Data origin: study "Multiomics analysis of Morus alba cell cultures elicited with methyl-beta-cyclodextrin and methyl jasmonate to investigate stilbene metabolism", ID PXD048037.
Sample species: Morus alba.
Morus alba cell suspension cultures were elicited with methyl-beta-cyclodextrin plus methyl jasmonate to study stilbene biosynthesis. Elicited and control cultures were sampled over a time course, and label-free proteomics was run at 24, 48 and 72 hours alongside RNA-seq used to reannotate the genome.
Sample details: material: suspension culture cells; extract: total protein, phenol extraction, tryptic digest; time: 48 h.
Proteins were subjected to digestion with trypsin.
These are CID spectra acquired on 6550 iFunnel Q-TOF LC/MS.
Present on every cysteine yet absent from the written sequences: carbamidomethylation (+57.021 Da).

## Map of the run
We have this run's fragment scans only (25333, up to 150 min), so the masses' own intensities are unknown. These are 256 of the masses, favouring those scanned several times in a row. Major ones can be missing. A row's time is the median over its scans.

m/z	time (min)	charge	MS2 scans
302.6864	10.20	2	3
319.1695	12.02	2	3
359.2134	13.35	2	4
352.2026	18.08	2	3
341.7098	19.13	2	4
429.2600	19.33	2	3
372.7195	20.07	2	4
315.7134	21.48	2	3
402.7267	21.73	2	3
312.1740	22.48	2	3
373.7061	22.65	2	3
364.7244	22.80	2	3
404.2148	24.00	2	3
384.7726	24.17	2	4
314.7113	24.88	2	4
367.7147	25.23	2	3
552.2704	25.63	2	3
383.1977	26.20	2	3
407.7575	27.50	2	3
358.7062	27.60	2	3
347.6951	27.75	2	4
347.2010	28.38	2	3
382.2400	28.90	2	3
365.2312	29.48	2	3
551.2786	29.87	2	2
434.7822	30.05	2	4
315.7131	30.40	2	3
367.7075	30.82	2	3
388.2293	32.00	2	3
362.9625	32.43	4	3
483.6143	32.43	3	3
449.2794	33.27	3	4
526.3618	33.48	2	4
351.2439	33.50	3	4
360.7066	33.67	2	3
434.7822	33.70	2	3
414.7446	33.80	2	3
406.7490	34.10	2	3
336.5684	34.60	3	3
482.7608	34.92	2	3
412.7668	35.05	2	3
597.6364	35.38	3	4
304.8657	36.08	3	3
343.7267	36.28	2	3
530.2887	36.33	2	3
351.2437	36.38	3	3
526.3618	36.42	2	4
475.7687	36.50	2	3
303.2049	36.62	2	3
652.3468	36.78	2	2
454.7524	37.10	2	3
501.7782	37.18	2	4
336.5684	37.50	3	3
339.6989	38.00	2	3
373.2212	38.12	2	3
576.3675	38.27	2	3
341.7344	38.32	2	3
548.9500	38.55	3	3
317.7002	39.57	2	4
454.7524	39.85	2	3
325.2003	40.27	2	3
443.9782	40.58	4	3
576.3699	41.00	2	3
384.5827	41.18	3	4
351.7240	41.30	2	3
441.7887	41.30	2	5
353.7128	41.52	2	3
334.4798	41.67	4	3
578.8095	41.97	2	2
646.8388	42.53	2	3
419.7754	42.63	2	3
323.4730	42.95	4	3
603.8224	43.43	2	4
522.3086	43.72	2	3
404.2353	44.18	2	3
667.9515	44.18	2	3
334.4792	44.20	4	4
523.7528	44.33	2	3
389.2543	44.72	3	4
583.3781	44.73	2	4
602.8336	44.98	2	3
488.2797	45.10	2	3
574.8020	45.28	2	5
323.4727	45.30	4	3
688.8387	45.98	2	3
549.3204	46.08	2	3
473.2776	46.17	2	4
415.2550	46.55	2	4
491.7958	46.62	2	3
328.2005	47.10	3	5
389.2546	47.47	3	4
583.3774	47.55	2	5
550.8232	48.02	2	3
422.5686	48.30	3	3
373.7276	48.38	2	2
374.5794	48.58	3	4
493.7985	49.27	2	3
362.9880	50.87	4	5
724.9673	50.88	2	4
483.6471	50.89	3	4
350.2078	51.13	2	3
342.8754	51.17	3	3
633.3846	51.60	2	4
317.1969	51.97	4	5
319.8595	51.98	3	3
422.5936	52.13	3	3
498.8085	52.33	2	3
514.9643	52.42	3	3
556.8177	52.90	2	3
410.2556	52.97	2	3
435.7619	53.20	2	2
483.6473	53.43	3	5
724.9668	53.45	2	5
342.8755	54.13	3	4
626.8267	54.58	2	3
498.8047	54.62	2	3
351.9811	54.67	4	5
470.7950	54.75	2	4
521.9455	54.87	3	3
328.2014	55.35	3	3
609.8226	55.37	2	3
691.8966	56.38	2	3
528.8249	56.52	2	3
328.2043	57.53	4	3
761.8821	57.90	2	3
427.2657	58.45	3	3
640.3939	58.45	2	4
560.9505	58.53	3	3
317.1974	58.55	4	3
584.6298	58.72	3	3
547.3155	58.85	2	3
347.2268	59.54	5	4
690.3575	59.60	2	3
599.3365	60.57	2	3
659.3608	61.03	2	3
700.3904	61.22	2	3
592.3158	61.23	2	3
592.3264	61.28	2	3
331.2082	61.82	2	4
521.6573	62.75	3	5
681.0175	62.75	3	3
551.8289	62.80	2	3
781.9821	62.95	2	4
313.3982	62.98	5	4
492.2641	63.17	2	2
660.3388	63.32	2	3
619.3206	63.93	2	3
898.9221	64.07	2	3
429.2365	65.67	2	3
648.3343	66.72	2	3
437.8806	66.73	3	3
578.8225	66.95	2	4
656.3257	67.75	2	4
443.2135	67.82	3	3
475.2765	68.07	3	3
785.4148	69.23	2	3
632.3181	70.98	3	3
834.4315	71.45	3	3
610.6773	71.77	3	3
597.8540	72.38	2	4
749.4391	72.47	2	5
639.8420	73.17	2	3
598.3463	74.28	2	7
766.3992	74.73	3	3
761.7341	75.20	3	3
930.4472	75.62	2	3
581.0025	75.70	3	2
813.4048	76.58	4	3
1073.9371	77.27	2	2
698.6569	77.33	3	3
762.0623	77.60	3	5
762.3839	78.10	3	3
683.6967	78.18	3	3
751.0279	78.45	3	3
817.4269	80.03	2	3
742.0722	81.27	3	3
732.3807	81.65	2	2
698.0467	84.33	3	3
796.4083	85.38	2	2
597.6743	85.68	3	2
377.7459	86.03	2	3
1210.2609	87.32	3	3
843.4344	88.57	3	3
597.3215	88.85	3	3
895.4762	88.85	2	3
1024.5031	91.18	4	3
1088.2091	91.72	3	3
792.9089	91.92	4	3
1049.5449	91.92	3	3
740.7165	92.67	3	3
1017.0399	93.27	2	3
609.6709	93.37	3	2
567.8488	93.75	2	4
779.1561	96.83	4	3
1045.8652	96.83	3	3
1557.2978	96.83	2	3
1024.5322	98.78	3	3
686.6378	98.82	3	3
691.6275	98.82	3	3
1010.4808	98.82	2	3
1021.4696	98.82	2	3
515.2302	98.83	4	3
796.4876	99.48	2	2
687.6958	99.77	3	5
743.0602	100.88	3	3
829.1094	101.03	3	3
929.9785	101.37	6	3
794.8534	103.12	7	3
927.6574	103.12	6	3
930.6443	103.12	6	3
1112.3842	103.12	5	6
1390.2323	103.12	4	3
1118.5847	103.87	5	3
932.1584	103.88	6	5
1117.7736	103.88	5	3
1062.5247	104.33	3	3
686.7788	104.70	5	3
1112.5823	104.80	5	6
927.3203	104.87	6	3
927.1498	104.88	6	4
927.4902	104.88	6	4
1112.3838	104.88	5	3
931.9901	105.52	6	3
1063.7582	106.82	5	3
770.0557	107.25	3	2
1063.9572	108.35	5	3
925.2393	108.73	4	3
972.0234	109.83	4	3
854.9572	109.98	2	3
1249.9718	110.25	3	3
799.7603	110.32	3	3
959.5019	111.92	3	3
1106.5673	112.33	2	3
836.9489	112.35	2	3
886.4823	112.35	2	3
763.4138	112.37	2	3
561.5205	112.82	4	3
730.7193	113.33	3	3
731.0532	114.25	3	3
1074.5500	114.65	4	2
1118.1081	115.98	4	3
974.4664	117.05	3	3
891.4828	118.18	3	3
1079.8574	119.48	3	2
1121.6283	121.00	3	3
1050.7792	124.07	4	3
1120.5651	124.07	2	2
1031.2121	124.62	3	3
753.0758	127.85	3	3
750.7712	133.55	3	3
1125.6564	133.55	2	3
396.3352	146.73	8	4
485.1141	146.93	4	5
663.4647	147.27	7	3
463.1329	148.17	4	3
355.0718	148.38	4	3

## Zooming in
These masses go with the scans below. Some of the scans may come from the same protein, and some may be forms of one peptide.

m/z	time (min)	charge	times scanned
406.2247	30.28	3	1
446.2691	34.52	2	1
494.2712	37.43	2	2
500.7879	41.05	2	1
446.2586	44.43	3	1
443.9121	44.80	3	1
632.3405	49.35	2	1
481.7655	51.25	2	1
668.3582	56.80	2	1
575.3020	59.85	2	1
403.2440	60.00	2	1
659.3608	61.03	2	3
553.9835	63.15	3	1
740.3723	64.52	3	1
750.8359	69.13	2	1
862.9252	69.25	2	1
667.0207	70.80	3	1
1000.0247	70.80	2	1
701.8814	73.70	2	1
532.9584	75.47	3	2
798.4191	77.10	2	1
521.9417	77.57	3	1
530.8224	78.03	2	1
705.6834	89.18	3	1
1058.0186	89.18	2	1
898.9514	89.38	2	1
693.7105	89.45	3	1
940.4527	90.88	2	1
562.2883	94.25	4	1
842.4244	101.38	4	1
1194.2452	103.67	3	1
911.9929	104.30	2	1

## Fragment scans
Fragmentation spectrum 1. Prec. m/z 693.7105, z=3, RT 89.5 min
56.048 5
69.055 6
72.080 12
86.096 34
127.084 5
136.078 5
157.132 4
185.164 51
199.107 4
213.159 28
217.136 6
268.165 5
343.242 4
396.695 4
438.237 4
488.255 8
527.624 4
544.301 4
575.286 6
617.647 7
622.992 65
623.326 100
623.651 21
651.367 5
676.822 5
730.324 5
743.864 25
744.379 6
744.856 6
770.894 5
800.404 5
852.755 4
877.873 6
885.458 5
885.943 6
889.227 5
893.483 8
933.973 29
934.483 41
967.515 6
Proposed peptides: {"VLPGLLGGSADLASSNMTLLK with a sodium ion in place of a proton (+21.982 Da) (unlocalised)": "40%"}
From: transketolase (L484_025582, W9RGS5, Morus notabilis), if the peptide is right
Peak assignments: immonium V (72.080); immonium L/I (86.096); a2+ (185.164); b2+ (213.159); internal-LPG (268.165); y8-H2O++ (438.237); y19+++ (622.992); y19+++ isotope (623.326); y15++ (743.864); y16++ (800.404); y18++ (885.458); y8+ (893.483)

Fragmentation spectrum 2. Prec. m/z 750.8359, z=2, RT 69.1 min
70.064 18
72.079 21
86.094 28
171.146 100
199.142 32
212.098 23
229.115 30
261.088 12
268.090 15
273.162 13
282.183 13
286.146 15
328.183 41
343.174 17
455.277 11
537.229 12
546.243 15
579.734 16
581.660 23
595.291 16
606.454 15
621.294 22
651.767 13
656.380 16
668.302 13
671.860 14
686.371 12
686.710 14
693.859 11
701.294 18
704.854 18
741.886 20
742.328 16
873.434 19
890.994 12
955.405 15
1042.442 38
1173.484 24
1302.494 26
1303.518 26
Proposed peptides: {"VVEMSMNDSWFR": "99%"}
From: Agmatine deiminase (L484_005320, W9R8W8, Morus notabilis)
Peak assignments: immonium V (72.079); a2+ (171.146); b2+ (199.142); internal-VE (229.115); internal-EM (261.088); b3+ (328.183); y4+ (595.291); y10++ (651.767); y11++ (701.294); prec-NH3++ (742.328); y7+ (955.405); y8+ (1042.442); y9+ (1173.484); y10+ (1302.494)

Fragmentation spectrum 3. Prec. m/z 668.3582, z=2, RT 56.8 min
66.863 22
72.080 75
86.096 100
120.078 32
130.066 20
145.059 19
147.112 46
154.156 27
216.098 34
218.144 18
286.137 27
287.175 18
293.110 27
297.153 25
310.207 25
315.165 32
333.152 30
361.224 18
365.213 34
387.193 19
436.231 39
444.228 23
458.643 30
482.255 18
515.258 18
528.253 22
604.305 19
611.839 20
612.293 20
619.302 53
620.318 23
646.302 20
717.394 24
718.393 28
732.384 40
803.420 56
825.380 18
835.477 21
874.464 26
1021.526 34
Proposed peptides: {"AGSVFAALGSDGGVK": "90%"}
From: DUF3700 domain-containing protein (L484_025667, W9RJH0, Morus notabilis)
Peak assignments: immonium V (72.080); immonium L/I (86.096); immonium F (120.078); internal-GS (145.059); y1+ (147.112); b3+ (216.098); b4-H2O+ (297.153); b4+ (315.165); b6-H2O+ (515.258); b7+ (604.305); y7+ (619.302); b8+ (717.394); y8+ (732.384); y9+ (803.420); y10+ (874.464); y11+ (1021.526)

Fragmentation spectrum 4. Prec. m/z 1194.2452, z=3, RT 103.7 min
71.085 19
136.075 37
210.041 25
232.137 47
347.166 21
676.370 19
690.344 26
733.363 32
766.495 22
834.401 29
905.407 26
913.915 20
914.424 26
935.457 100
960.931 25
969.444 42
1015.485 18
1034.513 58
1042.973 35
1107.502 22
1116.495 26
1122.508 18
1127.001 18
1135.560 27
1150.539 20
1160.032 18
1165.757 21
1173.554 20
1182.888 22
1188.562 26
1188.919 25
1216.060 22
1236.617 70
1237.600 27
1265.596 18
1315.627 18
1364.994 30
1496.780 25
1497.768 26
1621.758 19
Proposed peptides: {"HTGPGLLSMANAGQDTNGSQFFITTVTTSWLDGR": "90%"}
From: Peptidyl-prolyl cis-trans isomerase (L484_022005, W9RP45, Morus notabilis)
Peak assignments: y2+ (232.137); y3+ (347.166); b7+ (676.370); y6+ (733.363); y7+ (834.401); b19++ (905.407); y8+ (935.457); b20-NH3++ (960.931); b20++ (969.444); y18++ (1015.485); y9+ (1034.513); b21++ (1042.973); b22-H2O++ (1107.502); b22++ (1116.495); y10+ (1135.560); b12+ (1150.539); prec-NH3+++ (1188.562); y22++ (1216.060); y11+ (1236.617); b25-NH3++ (1265.596); y13+ (1496.780)

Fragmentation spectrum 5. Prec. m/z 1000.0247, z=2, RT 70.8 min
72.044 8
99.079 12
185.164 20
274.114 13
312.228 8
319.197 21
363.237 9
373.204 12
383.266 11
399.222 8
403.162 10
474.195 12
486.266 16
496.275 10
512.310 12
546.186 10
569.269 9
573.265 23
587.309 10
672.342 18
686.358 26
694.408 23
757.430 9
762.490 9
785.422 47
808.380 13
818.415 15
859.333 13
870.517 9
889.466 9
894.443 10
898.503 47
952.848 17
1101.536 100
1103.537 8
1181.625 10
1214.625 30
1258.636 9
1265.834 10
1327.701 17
Proposed peptides: {"VIVAECILPDAPDSSLATK": "99%"}
From: Caffeic acid 3-O-methyltransferase (L484_003471, W9R5L1, Morus notabilis)
Peak assignments: a2+ (185.164); b3+ (312.228); y3+ (319.197); b4+ (383.266); internal-ECI (403.162); b5+ (512.310); b6+ (672.342); a7+ (757.430); b7+ (785.422); y8+ (818.415); a8+ (870.517); y9+ (889.466); b8+ (898.503); y11+ (1101.536); b11+ (1181.625); y12+ (1214.625); y13+ (1327.701)

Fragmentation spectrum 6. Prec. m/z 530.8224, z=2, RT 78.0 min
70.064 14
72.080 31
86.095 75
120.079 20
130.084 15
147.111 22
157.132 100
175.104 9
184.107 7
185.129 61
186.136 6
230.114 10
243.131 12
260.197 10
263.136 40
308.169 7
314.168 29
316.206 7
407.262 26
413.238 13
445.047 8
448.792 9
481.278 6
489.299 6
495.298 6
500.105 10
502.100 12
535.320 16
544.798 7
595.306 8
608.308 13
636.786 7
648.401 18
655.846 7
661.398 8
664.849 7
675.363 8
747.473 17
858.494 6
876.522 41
Proposed peptides: {"ALEVIQFLK": "99%"}
From: Gelsolin-like domain-containing protein (L484_009344, W9QFQ8, Morus notabilis)
Peak assignments: immonium V (72.080); immonium L/I (86.095); immonium F (120.079); y1-NH3+ (130.084); y1+ (147.111); a2+ (157.132); b2+ (185.129); internal-LE (243.131); y2+ (260.197); b3+ (314.168); y3+ (407.262); b4+ (413.238); y8++ (495.298); y4+ (535.320); y5+ (648.401); y6+ (747.473); y7-H2O+ (858.494); y7+ (876.522)

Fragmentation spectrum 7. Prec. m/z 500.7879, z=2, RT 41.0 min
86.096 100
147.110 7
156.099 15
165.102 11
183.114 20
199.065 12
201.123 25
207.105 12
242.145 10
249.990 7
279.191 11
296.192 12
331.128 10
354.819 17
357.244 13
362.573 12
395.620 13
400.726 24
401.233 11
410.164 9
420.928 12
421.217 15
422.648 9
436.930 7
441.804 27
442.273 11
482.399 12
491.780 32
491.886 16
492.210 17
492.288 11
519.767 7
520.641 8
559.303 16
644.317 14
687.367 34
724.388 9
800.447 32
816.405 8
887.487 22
Proposed peptides: {"LSLQSDPIK": "99%"}
From: threonine--tRNA ligase (L484_027813, W9RCY1, Morus notabilis)
Peak assignments: immonium L/I (86.096); y1+ (147.110); b2-H2O+ (183.114); b2+ (201.123); b3-H2O+ (296.192); y3+ (357.244); y7++ (400.726); b4+ (442.273); prec-H2O++ (491.780); y5+ (559.303); b6+ (644.317); y6+ (687.367); y7+ (800.447); y8+ (887.487)

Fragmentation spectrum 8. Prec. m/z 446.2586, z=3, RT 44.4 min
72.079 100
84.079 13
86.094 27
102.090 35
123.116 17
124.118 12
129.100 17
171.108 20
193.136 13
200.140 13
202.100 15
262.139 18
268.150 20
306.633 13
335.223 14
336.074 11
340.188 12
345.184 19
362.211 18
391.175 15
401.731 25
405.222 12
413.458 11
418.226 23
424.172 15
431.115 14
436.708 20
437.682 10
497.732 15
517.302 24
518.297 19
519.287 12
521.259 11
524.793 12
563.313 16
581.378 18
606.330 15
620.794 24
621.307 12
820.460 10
Proposed peptides: {"IHNIGATLVGVDK": "90%"}
From: NADH dehydrogenase [ubiquinone] 1 alpha subcomplex subunit 12 (L484_019693, W9QKF5, Morus notabilis)
Peak assignments: immonium V (72.079); immonium K-NH3 (84.079); immonium L/I (86.094); y1-H2O+ (129.100); y2+ (262.139); b5++ (268.150); b7-H2O++ (345.184); y8++ (401.731); y4+ (418.226); y5+ (517.302); b6+ (606.330); b8+ (820.460)

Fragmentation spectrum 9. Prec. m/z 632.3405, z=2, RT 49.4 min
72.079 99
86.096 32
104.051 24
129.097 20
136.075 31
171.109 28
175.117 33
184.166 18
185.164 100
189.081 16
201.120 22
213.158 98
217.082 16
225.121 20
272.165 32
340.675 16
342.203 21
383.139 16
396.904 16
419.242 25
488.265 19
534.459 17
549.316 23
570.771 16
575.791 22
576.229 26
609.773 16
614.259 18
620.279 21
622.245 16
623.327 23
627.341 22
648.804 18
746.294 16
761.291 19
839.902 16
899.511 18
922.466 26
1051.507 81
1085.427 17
Proposed peptides: {"LVESSESLMLR": "90%"}
From: peptidylprolyl isomerase (L484_012736, W9R7X2, Morus notabilis)
Peak assignments: immonium V (72.079); immonium L/I (86.096); immonium M (104.051); y1+ (175.117); a2+ (185.164); b2+ (213.158); internal-ES (217.082); b3+ (342.203); y3+ (419.242); y10++ (575.791); prec-H2O++ (623.327); y8+ (922.466); y9+ (1051.507)

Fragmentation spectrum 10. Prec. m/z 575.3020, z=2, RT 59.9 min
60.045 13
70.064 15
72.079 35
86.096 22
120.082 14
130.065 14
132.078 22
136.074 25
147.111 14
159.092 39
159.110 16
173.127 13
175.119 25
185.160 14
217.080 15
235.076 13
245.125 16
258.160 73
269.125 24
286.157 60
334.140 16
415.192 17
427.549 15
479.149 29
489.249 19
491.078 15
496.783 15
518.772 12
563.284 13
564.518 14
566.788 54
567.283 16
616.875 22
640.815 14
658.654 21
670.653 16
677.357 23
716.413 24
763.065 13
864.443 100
Proposed peptides: {"WVTSPFDVAK": "60%"}
From: threonine--tRNA ligase (L484_027813, W9RCY1, Morus notabilis), if the peptide is right
Peak assignments: immonium S (60.045); immonium P (70.064); immonium V (72.079); immonium F (120.082); y1+ (147.111); immonium W (159.092); a2+ (258.160); b2+ (286.157); prec-NH3++ (566.788); y8+ (864.443)

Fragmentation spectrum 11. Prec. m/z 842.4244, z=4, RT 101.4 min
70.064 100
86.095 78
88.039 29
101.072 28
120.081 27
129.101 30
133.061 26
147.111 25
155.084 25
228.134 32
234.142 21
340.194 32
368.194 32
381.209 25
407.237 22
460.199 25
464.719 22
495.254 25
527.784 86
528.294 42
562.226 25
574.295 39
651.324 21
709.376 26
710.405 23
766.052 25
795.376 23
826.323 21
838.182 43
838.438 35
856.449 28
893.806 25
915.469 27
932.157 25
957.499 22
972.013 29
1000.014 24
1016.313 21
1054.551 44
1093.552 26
Proposed peptides: {"SKEDLPEELIFHINYLGADQPTFTLNFSK": "90%"}
From: Glutamate decarboxylase (L484_007798, W9REF8, Morus notabilis)
Peak assignments: immonium P (70.064); immonium L/I (86.095); immonium D (88.039); immonium F (120.081); y1-H2O+ (129.101); y1+ (147.111); internal-IN (228.134); y2+ (234.142); y3+ (381.209); b4+ (460.199); b8++ (464.719); y4+ (495.254); y9++ (527.784); b11++ (651.324); y6+ (709.376); prec-NH3++++ (838.182); y7-H2O+ (838.438); y7+ (856.449); y24+++ (932.157); y8+ (957.499); b17++ (1000.014); y9+ (1054.551)

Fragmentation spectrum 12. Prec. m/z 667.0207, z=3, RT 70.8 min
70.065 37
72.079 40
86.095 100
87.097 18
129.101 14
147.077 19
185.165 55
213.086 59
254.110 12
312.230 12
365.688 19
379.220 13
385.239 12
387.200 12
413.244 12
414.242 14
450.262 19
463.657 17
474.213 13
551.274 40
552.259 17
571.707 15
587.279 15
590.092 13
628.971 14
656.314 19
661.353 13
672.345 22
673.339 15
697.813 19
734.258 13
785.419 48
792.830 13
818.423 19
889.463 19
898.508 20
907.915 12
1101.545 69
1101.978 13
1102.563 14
Same neutral mass as scan 5, in a different charge state and at about the same time. The peaks in common include scan 5's b3+, b6+, b7+, b8+, y8+, y9+ and y11+.
Proposed peptides: {"VIVAECILPDAPDSSLATK": "90%"}
From: Caffeic acid 3-O-methyltransferase (L484_003471, W9R5L1, Morus notabilis)
Peak assignments: immonium P (70.065); immonium V (72.079); immonium L/I (86.095); immonium L/I isotope (87.097); y1-H2O+ (129.101); a2+ (185.165); internal-PD (213.086); b3+ (312.230); y11++ (551.274); prec-NH3+++ (661.353); b6+ (672.345); b7+ (785.419); y8+ (818.423); y9+ (889.463); b8+ (898.508); y11+ (1101.545)

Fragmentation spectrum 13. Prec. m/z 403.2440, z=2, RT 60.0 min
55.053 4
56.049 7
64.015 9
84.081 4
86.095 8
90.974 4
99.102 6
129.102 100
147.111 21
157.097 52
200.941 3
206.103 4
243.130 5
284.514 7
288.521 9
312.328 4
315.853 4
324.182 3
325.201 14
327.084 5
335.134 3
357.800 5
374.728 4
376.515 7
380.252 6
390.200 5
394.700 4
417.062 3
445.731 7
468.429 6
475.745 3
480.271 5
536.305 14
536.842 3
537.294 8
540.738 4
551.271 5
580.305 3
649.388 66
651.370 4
Proposed peptides: {"GVLEFIK": "55%"}
From: threonine--tRNA ligase (L484_027813, W9RCY1, Morus notabilis), if the peptide is right
Peak assignments: immonium K-NH3 (84.081); immonium L/I (86.095); a2+ (129.102); y1+ (147.111); b2+ (157.097); internal-LE (243.130); y5++ (325.201); y6++ (374.728); internal-LEF (390.200); y4+ (536.305); y5+ (649.388)

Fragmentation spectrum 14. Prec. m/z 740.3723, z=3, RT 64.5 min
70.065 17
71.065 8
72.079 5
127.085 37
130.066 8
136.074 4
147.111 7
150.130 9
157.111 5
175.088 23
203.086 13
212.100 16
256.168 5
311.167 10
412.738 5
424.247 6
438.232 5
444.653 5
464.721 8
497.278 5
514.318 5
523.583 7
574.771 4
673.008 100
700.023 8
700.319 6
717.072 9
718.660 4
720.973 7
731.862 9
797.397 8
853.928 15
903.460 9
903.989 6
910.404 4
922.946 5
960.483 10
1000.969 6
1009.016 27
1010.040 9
Proposed peptides: {"AMPNVLMLRPADGNETAGAYK": "90%"}
From: transketolase (L484_025582, W9RGS5, Morus notabilis)
Peak assignments: immonium P (70.065); immonium V (72.079); immonium Y (136.074); y1+ (147.111); a2+ (175.088); b2+ (203.086); y4+ (438.232); internal-LMLR (514.318); y19+++ (673.008); y14++ (731.862); y15++ (797.397); y16++ (853.928); y17++ (903.460); y18++ (960.483); y19++ (1009.016)

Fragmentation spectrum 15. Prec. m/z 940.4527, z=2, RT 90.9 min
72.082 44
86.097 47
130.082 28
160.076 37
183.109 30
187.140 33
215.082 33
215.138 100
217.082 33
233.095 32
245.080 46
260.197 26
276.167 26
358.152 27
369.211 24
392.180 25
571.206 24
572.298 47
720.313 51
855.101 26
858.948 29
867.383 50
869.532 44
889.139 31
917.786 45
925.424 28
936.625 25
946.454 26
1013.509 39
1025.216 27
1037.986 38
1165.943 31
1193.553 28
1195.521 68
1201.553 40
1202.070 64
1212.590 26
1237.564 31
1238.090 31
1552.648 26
Proposed peptides: {"TLLDEIDNVFAEDETR": "90%"}
From: sucrose synthase (L484_011124, W9QQ87, Morus notabilis)
Peak assignments: immonium V (72.082); immonium L/I (86.097); b2+ (215.138); y2+ (276.167); b5+ (572.298); y6+ (720.313); y7+ (867.383); b9+ (1013.509); y10+ (1195.521)

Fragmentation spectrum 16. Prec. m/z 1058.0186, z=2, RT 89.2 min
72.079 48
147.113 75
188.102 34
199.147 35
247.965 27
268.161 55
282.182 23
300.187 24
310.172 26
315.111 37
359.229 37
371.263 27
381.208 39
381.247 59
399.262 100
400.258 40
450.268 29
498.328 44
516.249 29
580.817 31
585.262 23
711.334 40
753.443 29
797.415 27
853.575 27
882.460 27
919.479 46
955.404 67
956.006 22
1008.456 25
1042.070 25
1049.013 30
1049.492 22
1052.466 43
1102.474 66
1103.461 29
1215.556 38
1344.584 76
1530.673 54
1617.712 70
Proposed peptides: {"VVSLVSWELFDEQSDAYK": "99%"}
From: transketolase (L484_025582, W9RGS5, Morus notabilis)
Peak assignments: y1+ (147.113); b2+ (199.147); b4-H2O+ (381.247); b4+ (399.262); b5+ (498.328); internal-SWEL (516.249); y6+ (711.334); y8+ (955.404); prec-H2O++ (1049.013); y9+ (1102.474); y10+ (1215.556); y12+ (1530.673); y13+ (1617.712)

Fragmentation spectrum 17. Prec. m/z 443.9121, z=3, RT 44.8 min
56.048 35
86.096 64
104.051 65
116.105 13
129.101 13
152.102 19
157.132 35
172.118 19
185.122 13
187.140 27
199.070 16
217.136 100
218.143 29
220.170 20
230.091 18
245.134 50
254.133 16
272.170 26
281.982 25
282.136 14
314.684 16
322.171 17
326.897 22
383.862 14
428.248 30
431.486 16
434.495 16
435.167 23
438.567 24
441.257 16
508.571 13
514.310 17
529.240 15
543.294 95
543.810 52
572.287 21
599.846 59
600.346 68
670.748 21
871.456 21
Proposed peptides: {"MLLTLDEKNPR": "99%"}
From: 40S ribosomal protein S9-2 (L484_005300, W9QQ56, Morus notabilis)
Peak assignments: immonium L/I (86.096); immonium M (104.051); a2+ (217.136); b2+ (245.134); y2+ (272.170); b4-H2O+ (441.257); y4+ (514.310); y9++ (543.294); y10++ (599.846); y10++ isotope (600.346); y7+ (871.456)

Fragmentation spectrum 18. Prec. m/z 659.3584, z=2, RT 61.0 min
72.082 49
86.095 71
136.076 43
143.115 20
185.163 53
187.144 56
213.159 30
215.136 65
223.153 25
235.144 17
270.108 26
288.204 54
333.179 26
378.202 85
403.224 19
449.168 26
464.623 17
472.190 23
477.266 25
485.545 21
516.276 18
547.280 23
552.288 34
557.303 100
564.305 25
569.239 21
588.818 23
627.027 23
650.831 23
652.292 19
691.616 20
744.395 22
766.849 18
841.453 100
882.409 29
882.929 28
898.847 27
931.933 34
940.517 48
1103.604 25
Proposed peptides: {"TLYVGNLPGDIR": "90%"}
From: Pre-mRNA-splicing factor SF2 (L484_006187, W9S4L6, Morus notabilis)
Peak assignments: immonium V (72.082); immonium L/I (86.095); immonium Y (136.076); a2+ (187.144); b2+ (215.136); internal-PGD (270.108); y2+ (288.204); b3+ (378.202); y3+ (403.224); b4+ (477.266); b5-H2O+ (516.276); y10++ (552.288); y5+ (557.303); b7-NH3+ (744.395); y8+ (841.453); y9+ (940.517); y10+ (1103.604)

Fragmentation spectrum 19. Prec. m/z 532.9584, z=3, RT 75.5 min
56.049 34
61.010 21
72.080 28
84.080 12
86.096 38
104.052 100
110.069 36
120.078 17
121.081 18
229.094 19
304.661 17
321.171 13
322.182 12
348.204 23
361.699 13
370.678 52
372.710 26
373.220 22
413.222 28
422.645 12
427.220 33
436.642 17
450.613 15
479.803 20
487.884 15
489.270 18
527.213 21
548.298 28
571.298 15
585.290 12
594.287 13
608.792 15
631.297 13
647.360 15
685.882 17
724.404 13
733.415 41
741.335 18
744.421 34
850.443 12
Proposed peptides: {"MPNLHFLPVNLSSK": "90%"}
From: Uricase (L484_012597, W9QVV0, Morus notabilis)
Peak assignments: immonium V (72.080); immonium K-NH3 (84.080); immonium L/I (86.096); immonium M (104.052); immonium H (110.069); immonium F (120.078); b2+ (229.094); y3+ (321.171); b6++ (370.678); y7++ (372.710); b7++ (427.220); y13+++ (489.270); y5+ (548.298); y6+ (647.360); y13-H2O++ (724.404); y13++ (733.415); y7+ (744.421)

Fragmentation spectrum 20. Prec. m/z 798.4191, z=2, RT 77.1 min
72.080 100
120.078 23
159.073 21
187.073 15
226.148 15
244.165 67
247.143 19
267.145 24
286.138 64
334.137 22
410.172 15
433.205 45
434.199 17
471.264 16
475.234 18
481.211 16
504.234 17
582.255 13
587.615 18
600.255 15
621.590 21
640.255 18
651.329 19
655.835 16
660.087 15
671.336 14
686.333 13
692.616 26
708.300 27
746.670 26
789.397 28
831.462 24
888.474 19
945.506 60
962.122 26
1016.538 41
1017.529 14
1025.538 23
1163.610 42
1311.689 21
Proposed peptides: {"DAVFFAGGPVYDIPK": "90%"}
From: Peroxidase (L484_013081, W9RCB0, Morus notabilis)
Peak assignments: immonium V (72.080); immonium F (120.078); b2+ (187.073); y2+ (244.165); internal-VF (247.143); b3+ (286.138); b4+ (433.205); y12++ (655.835); prec-H2O++ (789.397); y7+ (831.462); y8+ (888.474); y9+ (945.506); y10+ (1016.538); y11+ (1163.610)

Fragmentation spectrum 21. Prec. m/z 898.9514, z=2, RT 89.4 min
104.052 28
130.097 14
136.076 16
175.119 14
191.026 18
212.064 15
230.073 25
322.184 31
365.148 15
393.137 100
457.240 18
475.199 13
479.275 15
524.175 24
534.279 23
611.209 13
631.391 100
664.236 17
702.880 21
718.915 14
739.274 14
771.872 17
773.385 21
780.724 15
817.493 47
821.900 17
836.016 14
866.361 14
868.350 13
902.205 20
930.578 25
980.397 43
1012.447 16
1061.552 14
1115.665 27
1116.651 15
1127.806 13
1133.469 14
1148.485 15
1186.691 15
Proposed peptides: {"[+27.9949]-SNYMSAGQISVPIVFR": "90%"}
From: Pyruvate dehydrogenase E1 component subunit beta (L484_017496, W9QLC8, Morus notabilis)
Peak assignments: immonium M (104.052); immonium Y (136.076); y1+ (175.119); b2-H2O+ (212.064); b2+ (230.073); y2+ (322.184); a3+ (365.148); b3+ (393.137); b4+ (524.175); b5+ (611.209); y5+ (631.391); b6-H2O+ (664.236); y13++ (702.880); b7+ (739.274); y7+ (817.493); y8+ (930.578); b9+ (980.397); y10+ (1115.665); b11-H2O+ (1148.485); y11+ (1186.691)

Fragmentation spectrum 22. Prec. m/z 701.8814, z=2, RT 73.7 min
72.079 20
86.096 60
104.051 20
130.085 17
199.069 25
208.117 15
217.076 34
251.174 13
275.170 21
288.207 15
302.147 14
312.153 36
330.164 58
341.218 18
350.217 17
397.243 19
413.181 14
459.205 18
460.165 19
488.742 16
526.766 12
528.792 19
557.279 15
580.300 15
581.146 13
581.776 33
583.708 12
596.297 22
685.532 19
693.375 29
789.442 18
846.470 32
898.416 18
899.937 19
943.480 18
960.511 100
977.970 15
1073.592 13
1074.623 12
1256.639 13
Proposed peptides: {"ESLINGPFGEVIK": "90%"}
From: sucrose synthase (L484_011124, W9QQ87, Morus notabilis)
Peak assignments: immonium V (72.079); immonium L/I (86.096); y1-NH3+ (130.085); b2-H2O+ (199.069); b2+ (217.076); internal-GPF (302.147); b3-H2O+ (312.153); b3+ (330.164); internal-LIN (341.218); y10-NH3++ (528.792); b5+ (557.279); b6-H2O+ (596.297); prec-NH3++ (693.375); y7+ (789.442); y8+ (846.470); b9-NH3+ (898.416); y9-NH3+ (943.480); y9+ (960.511); y10+ (1073.592); b12+ (1256.639)

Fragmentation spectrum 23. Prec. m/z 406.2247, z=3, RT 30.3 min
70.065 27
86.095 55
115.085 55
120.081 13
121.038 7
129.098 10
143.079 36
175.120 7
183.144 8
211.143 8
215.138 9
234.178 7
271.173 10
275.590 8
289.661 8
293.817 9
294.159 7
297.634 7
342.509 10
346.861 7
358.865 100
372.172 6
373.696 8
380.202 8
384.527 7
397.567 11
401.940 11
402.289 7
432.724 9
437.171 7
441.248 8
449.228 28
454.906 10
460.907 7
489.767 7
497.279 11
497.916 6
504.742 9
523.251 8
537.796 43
Proposed peptides: {"AAPLMVHPQPR": "90%"}
From: Flavonoid 3'-monooxygenase (F3'H, A0A1D8KVT7, Morus alba)
Peak assignments: immonium P (70.065); immonium L/I (86.095); a2+ (115.085); b2+ (143.079); y1+ (175.120); y9+++ (358.865); y7++ (432.724); internal-PLMV (441.248); y4+ (497.279); y9++ (537.796)

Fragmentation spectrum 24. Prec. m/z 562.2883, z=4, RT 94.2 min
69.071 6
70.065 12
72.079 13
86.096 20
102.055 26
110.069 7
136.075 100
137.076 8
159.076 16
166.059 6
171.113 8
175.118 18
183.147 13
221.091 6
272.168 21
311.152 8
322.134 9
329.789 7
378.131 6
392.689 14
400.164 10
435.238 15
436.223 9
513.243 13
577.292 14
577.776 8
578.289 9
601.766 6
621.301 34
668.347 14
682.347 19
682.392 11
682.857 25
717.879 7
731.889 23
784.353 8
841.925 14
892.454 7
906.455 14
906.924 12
Proposed peptides: {"DFHIGWFLHPIVYGEYPR": "99%"}
From: Beta-glucosidase 44 (L484_017397, W9R530, Morus notabilis)
Peak assignments: immonium P (70.065); immonium V (72.079); immonium L/I (86.096); immonium E (102.055); immonium H (110.069); immonium Y (136.075); internal-IG (171.113); y1+ (175.118); internal-YG (221.091); y2+ (272.168); y5++ (311.152); y6++ (392.689); b3+ (400.164); y3+ (435.238); b4+ (513.243); b9++ (577.292); y5+ (621.301); b11++ (682.347); b12++ (731.889); y6+ (784.353); b14++ (841.925); b15++ (906.455)

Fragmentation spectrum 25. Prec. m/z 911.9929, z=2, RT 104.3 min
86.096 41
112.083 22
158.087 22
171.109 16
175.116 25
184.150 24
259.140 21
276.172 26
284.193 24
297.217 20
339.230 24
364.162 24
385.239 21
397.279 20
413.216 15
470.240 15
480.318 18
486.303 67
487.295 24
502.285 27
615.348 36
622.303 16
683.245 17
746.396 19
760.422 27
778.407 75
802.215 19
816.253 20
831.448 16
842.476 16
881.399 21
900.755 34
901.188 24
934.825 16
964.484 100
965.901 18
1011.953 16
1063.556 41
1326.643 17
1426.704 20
Proposed peptides: {"IGILTDFVWYEPLTR": "99%"}
From: Beta-glucosidase 44 (L484_017397, W9R530, Morus notabilis)
Peak assignments: immonium L/I (86.096); b2+ (171.109); y1+ (175.116); y2-NH3+ (259.140); y2+ (276.172); b3+ (284.193); b4+ (397.279); b5-H2O+ (480.318); y4+ (486.303); y5+ (615.348); b7+ (760.422); y6+ (778.407); y7+ (964.484); y8+ (1063.556); y11+ (1426.704)

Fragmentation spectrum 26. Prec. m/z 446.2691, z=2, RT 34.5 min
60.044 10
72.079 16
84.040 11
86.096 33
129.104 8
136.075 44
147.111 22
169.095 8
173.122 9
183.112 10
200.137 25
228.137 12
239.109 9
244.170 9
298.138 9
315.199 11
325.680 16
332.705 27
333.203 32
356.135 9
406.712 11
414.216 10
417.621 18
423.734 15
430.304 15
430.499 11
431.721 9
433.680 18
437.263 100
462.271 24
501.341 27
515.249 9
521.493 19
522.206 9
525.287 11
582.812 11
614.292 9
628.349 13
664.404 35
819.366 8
Proposed peptides: {"QVYAAIVK": "95%"}
From: Uricase (L484_012597, W9QVV0, Morus notabilis)
Peak assignments: immonium L/I (86.096); y1-H2O+ (129.104); immonium Y (136.075); y1+ (147.111); a2+ (200.137); b2+ (228.137); y6++ (332.705); y4+ (430.304); prec-H2O++ (437.263); y5+ (501.341); b6-H2O+ (628.349); y6+ (664.404)

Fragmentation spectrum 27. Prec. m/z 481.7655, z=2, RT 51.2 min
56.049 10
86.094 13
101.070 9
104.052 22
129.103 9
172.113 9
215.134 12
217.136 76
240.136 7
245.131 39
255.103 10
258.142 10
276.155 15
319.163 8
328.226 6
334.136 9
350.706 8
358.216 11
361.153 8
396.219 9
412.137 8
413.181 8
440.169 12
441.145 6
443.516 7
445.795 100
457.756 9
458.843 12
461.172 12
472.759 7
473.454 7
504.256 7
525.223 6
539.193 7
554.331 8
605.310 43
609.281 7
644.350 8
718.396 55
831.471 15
Proposed peptides: {"MLLTLDEK": "98%"}
From: 40S ribosomal protein S9-2 (L484_005300, W9QQ56, Morus notabilis)
Peak assignments: immonium L/I (86.094); immonium M (104.052); y1-H2O+ (129.103); a2+ (217.136); b2+ (245.131); y2-H2O+ (258.142); y2+ (276.155); b3+ (358.216); prec-H2O++ (472.759); b5-H2O+ (554.331); y5+ (605.310); y6+ (718.396); y7+ (831.471)

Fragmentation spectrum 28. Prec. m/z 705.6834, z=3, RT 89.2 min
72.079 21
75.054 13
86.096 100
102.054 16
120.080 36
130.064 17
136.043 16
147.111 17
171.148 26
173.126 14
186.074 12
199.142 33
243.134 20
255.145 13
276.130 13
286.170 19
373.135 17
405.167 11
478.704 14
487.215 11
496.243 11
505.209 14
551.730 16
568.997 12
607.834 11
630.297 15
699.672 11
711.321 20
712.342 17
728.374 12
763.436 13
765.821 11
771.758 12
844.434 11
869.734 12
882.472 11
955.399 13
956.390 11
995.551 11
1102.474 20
The same neutral mass as scan 16, in a different charge state and at about the same time. Recurring here: that scan's b2+, y1+, y6+, y8+ and y9+.
Proposed peptides: {"VVSLVSWELFDEQSDAYK": "90%"}
From: transketolase (L484_025582, W9RGS5, Morus notabilis)
Peak assignments: immonium V (72.079); immonium L/I (86.096); immonium E (102.054); immonium F (120.080); y1+ (147.111); a2+ (171.148); b2+ (199.142); internal-EL (243.134); b3+ (286.170); internal-DEQ (373.135); y4+ (496.243); y9++ (551.730); prec-H2O+++ (699.672); y6+ (711.321); y12++ (765.821); b8-H2O+ (882.472); y8+ (955.399); b9-H2O+ (995.551); y9+ (1102.474)

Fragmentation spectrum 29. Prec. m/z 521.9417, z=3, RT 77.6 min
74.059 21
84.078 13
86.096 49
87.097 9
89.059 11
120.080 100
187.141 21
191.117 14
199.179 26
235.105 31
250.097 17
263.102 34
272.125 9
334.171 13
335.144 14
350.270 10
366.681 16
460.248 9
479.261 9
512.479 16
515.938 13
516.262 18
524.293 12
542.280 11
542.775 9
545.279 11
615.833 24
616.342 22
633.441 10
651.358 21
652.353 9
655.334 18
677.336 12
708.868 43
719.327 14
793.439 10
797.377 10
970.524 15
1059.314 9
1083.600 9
Proposed peptides: {"FDAFLTTIIEEHK": "99%"}
From: Flavonoid 3'-monooxygenase (F3'H, A0A1D8KVT7, Morus alba)
Peak assignments: y1++ (74.059); immonium L/I (86.096); immonium F (120.080); a2+ (235.105); b2+ (263.102); prec-H2O+++ (515.938); prec-NH3+++ (516.262); y10++ (615.833); y11++ (651.358); y5+ (655.334); b6-H2O+ (677.336); y12++ (708.868); y8+ (970.524); y9+ (1083.600)

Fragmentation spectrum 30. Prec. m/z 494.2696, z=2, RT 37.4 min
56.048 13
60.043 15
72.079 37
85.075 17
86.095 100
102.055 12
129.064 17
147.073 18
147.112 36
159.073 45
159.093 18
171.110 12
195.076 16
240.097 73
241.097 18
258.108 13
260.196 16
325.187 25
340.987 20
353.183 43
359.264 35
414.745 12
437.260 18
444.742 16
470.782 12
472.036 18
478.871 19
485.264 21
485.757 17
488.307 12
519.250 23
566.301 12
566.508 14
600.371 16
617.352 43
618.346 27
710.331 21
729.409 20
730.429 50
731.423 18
Proposed peptides: {"EQIEEVLK": "95%"}
From: Agmatine deiminase (L484_005320, W9R8W8, Morus notabilis)
Peak assignments: immonium V (72.079); immonium L/I (86.095); a1+ (102.055); y1+ (147.112); b2-H2O+ (240.097); b2+ (258.108); y2+ (260.196); b3-H2O+ (353.183); y3+ (359.264); prec-H2O++ (485.264); prec-NH3++ (485.757); y4+ (488.307); y5+ (617.352); b6-H2O+ (710.331); y6+ (730.429)

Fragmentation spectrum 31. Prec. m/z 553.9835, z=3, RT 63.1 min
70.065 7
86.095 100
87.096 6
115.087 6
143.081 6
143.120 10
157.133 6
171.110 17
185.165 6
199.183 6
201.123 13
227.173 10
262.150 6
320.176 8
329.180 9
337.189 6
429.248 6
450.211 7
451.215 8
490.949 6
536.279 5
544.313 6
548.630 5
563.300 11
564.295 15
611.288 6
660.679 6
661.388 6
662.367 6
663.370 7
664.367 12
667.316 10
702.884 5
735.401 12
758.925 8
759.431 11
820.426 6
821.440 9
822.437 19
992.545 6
Proposed peptides: none found

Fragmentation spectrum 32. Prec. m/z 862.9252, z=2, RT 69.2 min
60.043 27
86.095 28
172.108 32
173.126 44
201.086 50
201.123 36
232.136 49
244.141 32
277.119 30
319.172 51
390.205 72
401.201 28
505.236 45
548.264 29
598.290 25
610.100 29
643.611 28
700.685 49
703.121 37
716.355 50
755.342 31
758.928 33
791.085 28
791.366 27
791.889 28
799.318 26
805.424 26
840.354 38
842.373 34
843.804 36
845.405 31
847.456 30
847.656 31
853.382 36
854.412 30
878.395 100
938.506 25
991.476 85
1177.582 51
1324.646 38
Proposed peptides: {"SLEAFSVLSNATDASGR": "99%"}
From: Agmatine deiminase (L484_005320, W9R8W8, Morus notabilis)
Peak assignments: immonium L/I (86.095); a2+ (173.126); internal-EA (201.086); b2+ (201.123); y2+ (232.136); y3+ (319.172); y4+ (390.205); b4+ (401.201); y5+ (505.236); b5+ (548.264); b7-H2O+ (716.355); y8+ (791.366); b8+ (847.456); prec-NH3++ (854.412); y9+ (878.395); y10+ (991.476); y12+ (1177.582); y13+ (1324.646)

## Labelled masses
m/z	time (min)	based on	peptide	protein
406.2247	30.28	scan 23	AAPLMVHPQPR	F3'H
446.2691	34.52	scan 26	QVYAAIVK	Uricase (W9QVV0)
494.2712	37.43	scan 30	EQIEEVLK	Agmatine deiminase (W9R8W8)
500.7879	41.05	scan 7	LSLQSDPIK	threonine--tRNA ligase (W9RCY1)
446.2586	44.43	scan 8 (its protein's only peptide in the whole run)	IHNIGATLVGVDK	NADH dehydrogenase [ubiquinone] 1 alpha subcomplex subunit 12 (W9QKF5) (rests on one peptide)
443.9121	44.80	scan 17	MLLTLDEKNPR	40S ribosomal protein S9-2 (W9QQ56)
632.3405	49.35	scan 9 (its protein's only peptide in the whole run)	LVESSESLMLR	peptidylprolyl isomerase (W9R7X2) (rests on one peptide)
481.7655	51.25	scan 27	MLLTLDEK	40S ribosomal protein S9-2 (W9QQ56)
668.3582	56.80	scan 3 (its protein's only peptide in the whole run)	AGSVFAALGSDGGVK	DUF3700 domain-containing protein (W9RJH0) (rests on one peptide)
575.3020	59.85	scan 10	WVTSPFDVAK (uncertain)	threonine--tRNA ligase (W9RCY1), if the peptide is right
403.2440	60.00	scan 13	GVLEFIK (uncertain)	threonine--tRNA ligase (W9RCY1), if the peptide is right
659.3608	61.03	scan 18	TLYVGNLPGDIR	Pre-mRNA-splicing factor SF2 (W9S4L6)
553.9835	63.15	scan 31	unlabelled	-
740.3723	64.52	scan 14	AMPNVLMLRPADGNETAGAYK	transketolase (W9RGS5)
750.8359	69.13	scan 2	VVEMSMNDSWFR	Agmatine deiminase (W9R8W8)
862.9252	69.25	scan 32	SLEAFSVLSNATDASGR	Agmatine deiminase (W9R8W8)
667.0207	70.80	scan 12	VIVAECILPDAPDSSLATK	Caffeic acid 3-O-methyltransferase (W9R5L1)
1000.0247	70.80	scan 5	VIVAECILPDAPDSSLATK	Caffeic acid 3-O-methyltransferase (W9R5L1)
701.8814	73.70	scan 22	ESLINGPFGEVIK	sucrose synthase (W9QQ87)
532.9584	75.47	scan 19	MPNLHFLPVNLSSK	Uricase (W9QVV0)
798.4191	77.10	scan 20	DAVFFAGGPVYDIPK	Peroxidase (W9RCB0)
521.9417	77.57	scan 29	FDAFLTTIIEEHK	F3'H
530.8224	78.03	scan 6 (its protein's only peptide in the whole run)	ALEVIQFLK	Gelsolin-like domain-containing protein (W9QFQ8) (rests on one peptide)
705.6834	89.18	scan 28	VVSLVSWELFDEQSDAYK	transketolase (W9RGS5)
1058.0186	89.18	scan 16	VVSLVSWELFDEQSDAYK	transketolase (W9RGS5)
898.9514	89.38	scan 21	[+27.9949]-SNYMSAGQISVPIVFR	Pyruvate dehydrogenase E1 component subunit beta (W9QLC8)
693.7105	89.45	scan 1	VLPGLLGGSADLASSNMTLLK plus a sodium ion in place of a proton (+21.982 Da), site not determined (only a guess)	transketolase (W9RGS5), if the peptide is right
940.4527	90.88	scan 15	TLLDEIDNVFAEDETR	sucrose synthase (W9QQ87)
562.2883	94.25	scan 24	DFHIGWFLHPIVYGEYPR	Beta-glucosidase 44 (W9R530)
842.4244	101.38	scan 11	SKEDLPEELIFHINYLGADQPTFTLNFSK	Glutamate decarboxylase (W9REF8)
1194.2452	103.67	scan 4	HTGPGLLSMANAGQDTNGSQFFITTVTTSWLDGR	Peptidyl-prolyl cis-trans isomerase (W9RP45)
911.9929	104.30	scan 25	IGILTDFVWYEPLTR	Beta-glucosidase 44 (W9R530)

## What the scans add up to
- Scans 2, 30 and 32: 3 peptides of Agmatine deiminase (L484_005320, W9R8W8, Morus notabilis). These scans cover residues 81-92, 192-199 and 252-268 of its 375 residues.
- Scans 14, 16 and 28: 2 peptides of transketolase (L484_025582, W9RGS5, Morus notabilis). These scans cover residues 567-587 and 663-680 of its 746 residues. Scan 1 may belong here too.
- Scans 15 and 22: 2 peptides of sucrose synthase (L484_011124, W9QQ87, Morus notabilis). These scans cover residues 46-74 of its 128 residues.
- Scans 17 and 27: 2 peptides of 40S ribosomal protein S9-2 (L484_005300, W9QQ56, Morus notabilis). These scans cover residues 134-144 of its 271 residues.
- Scans 19 and 26: 2 peptides of Uricase (L484_012597, W9QVV0, Morus notabilis). These scans cover residues 99-106 and 261-274 of its 307 residues.
- Scans 23 and 29: 2 peptides of Flavonoid 3'-monooxygenase (F3'H, A0A1D8KVT7, Morus alba). These scans cover residues 246-258 and 492-502 of its 508 residues.
- Scans 24 and 25: 2 peptides of Beta-glucosidase 44 (L484_017397, W9R530, Morus notabilis). These scans cover residues 272-286 and 299-316 of its 512 residues.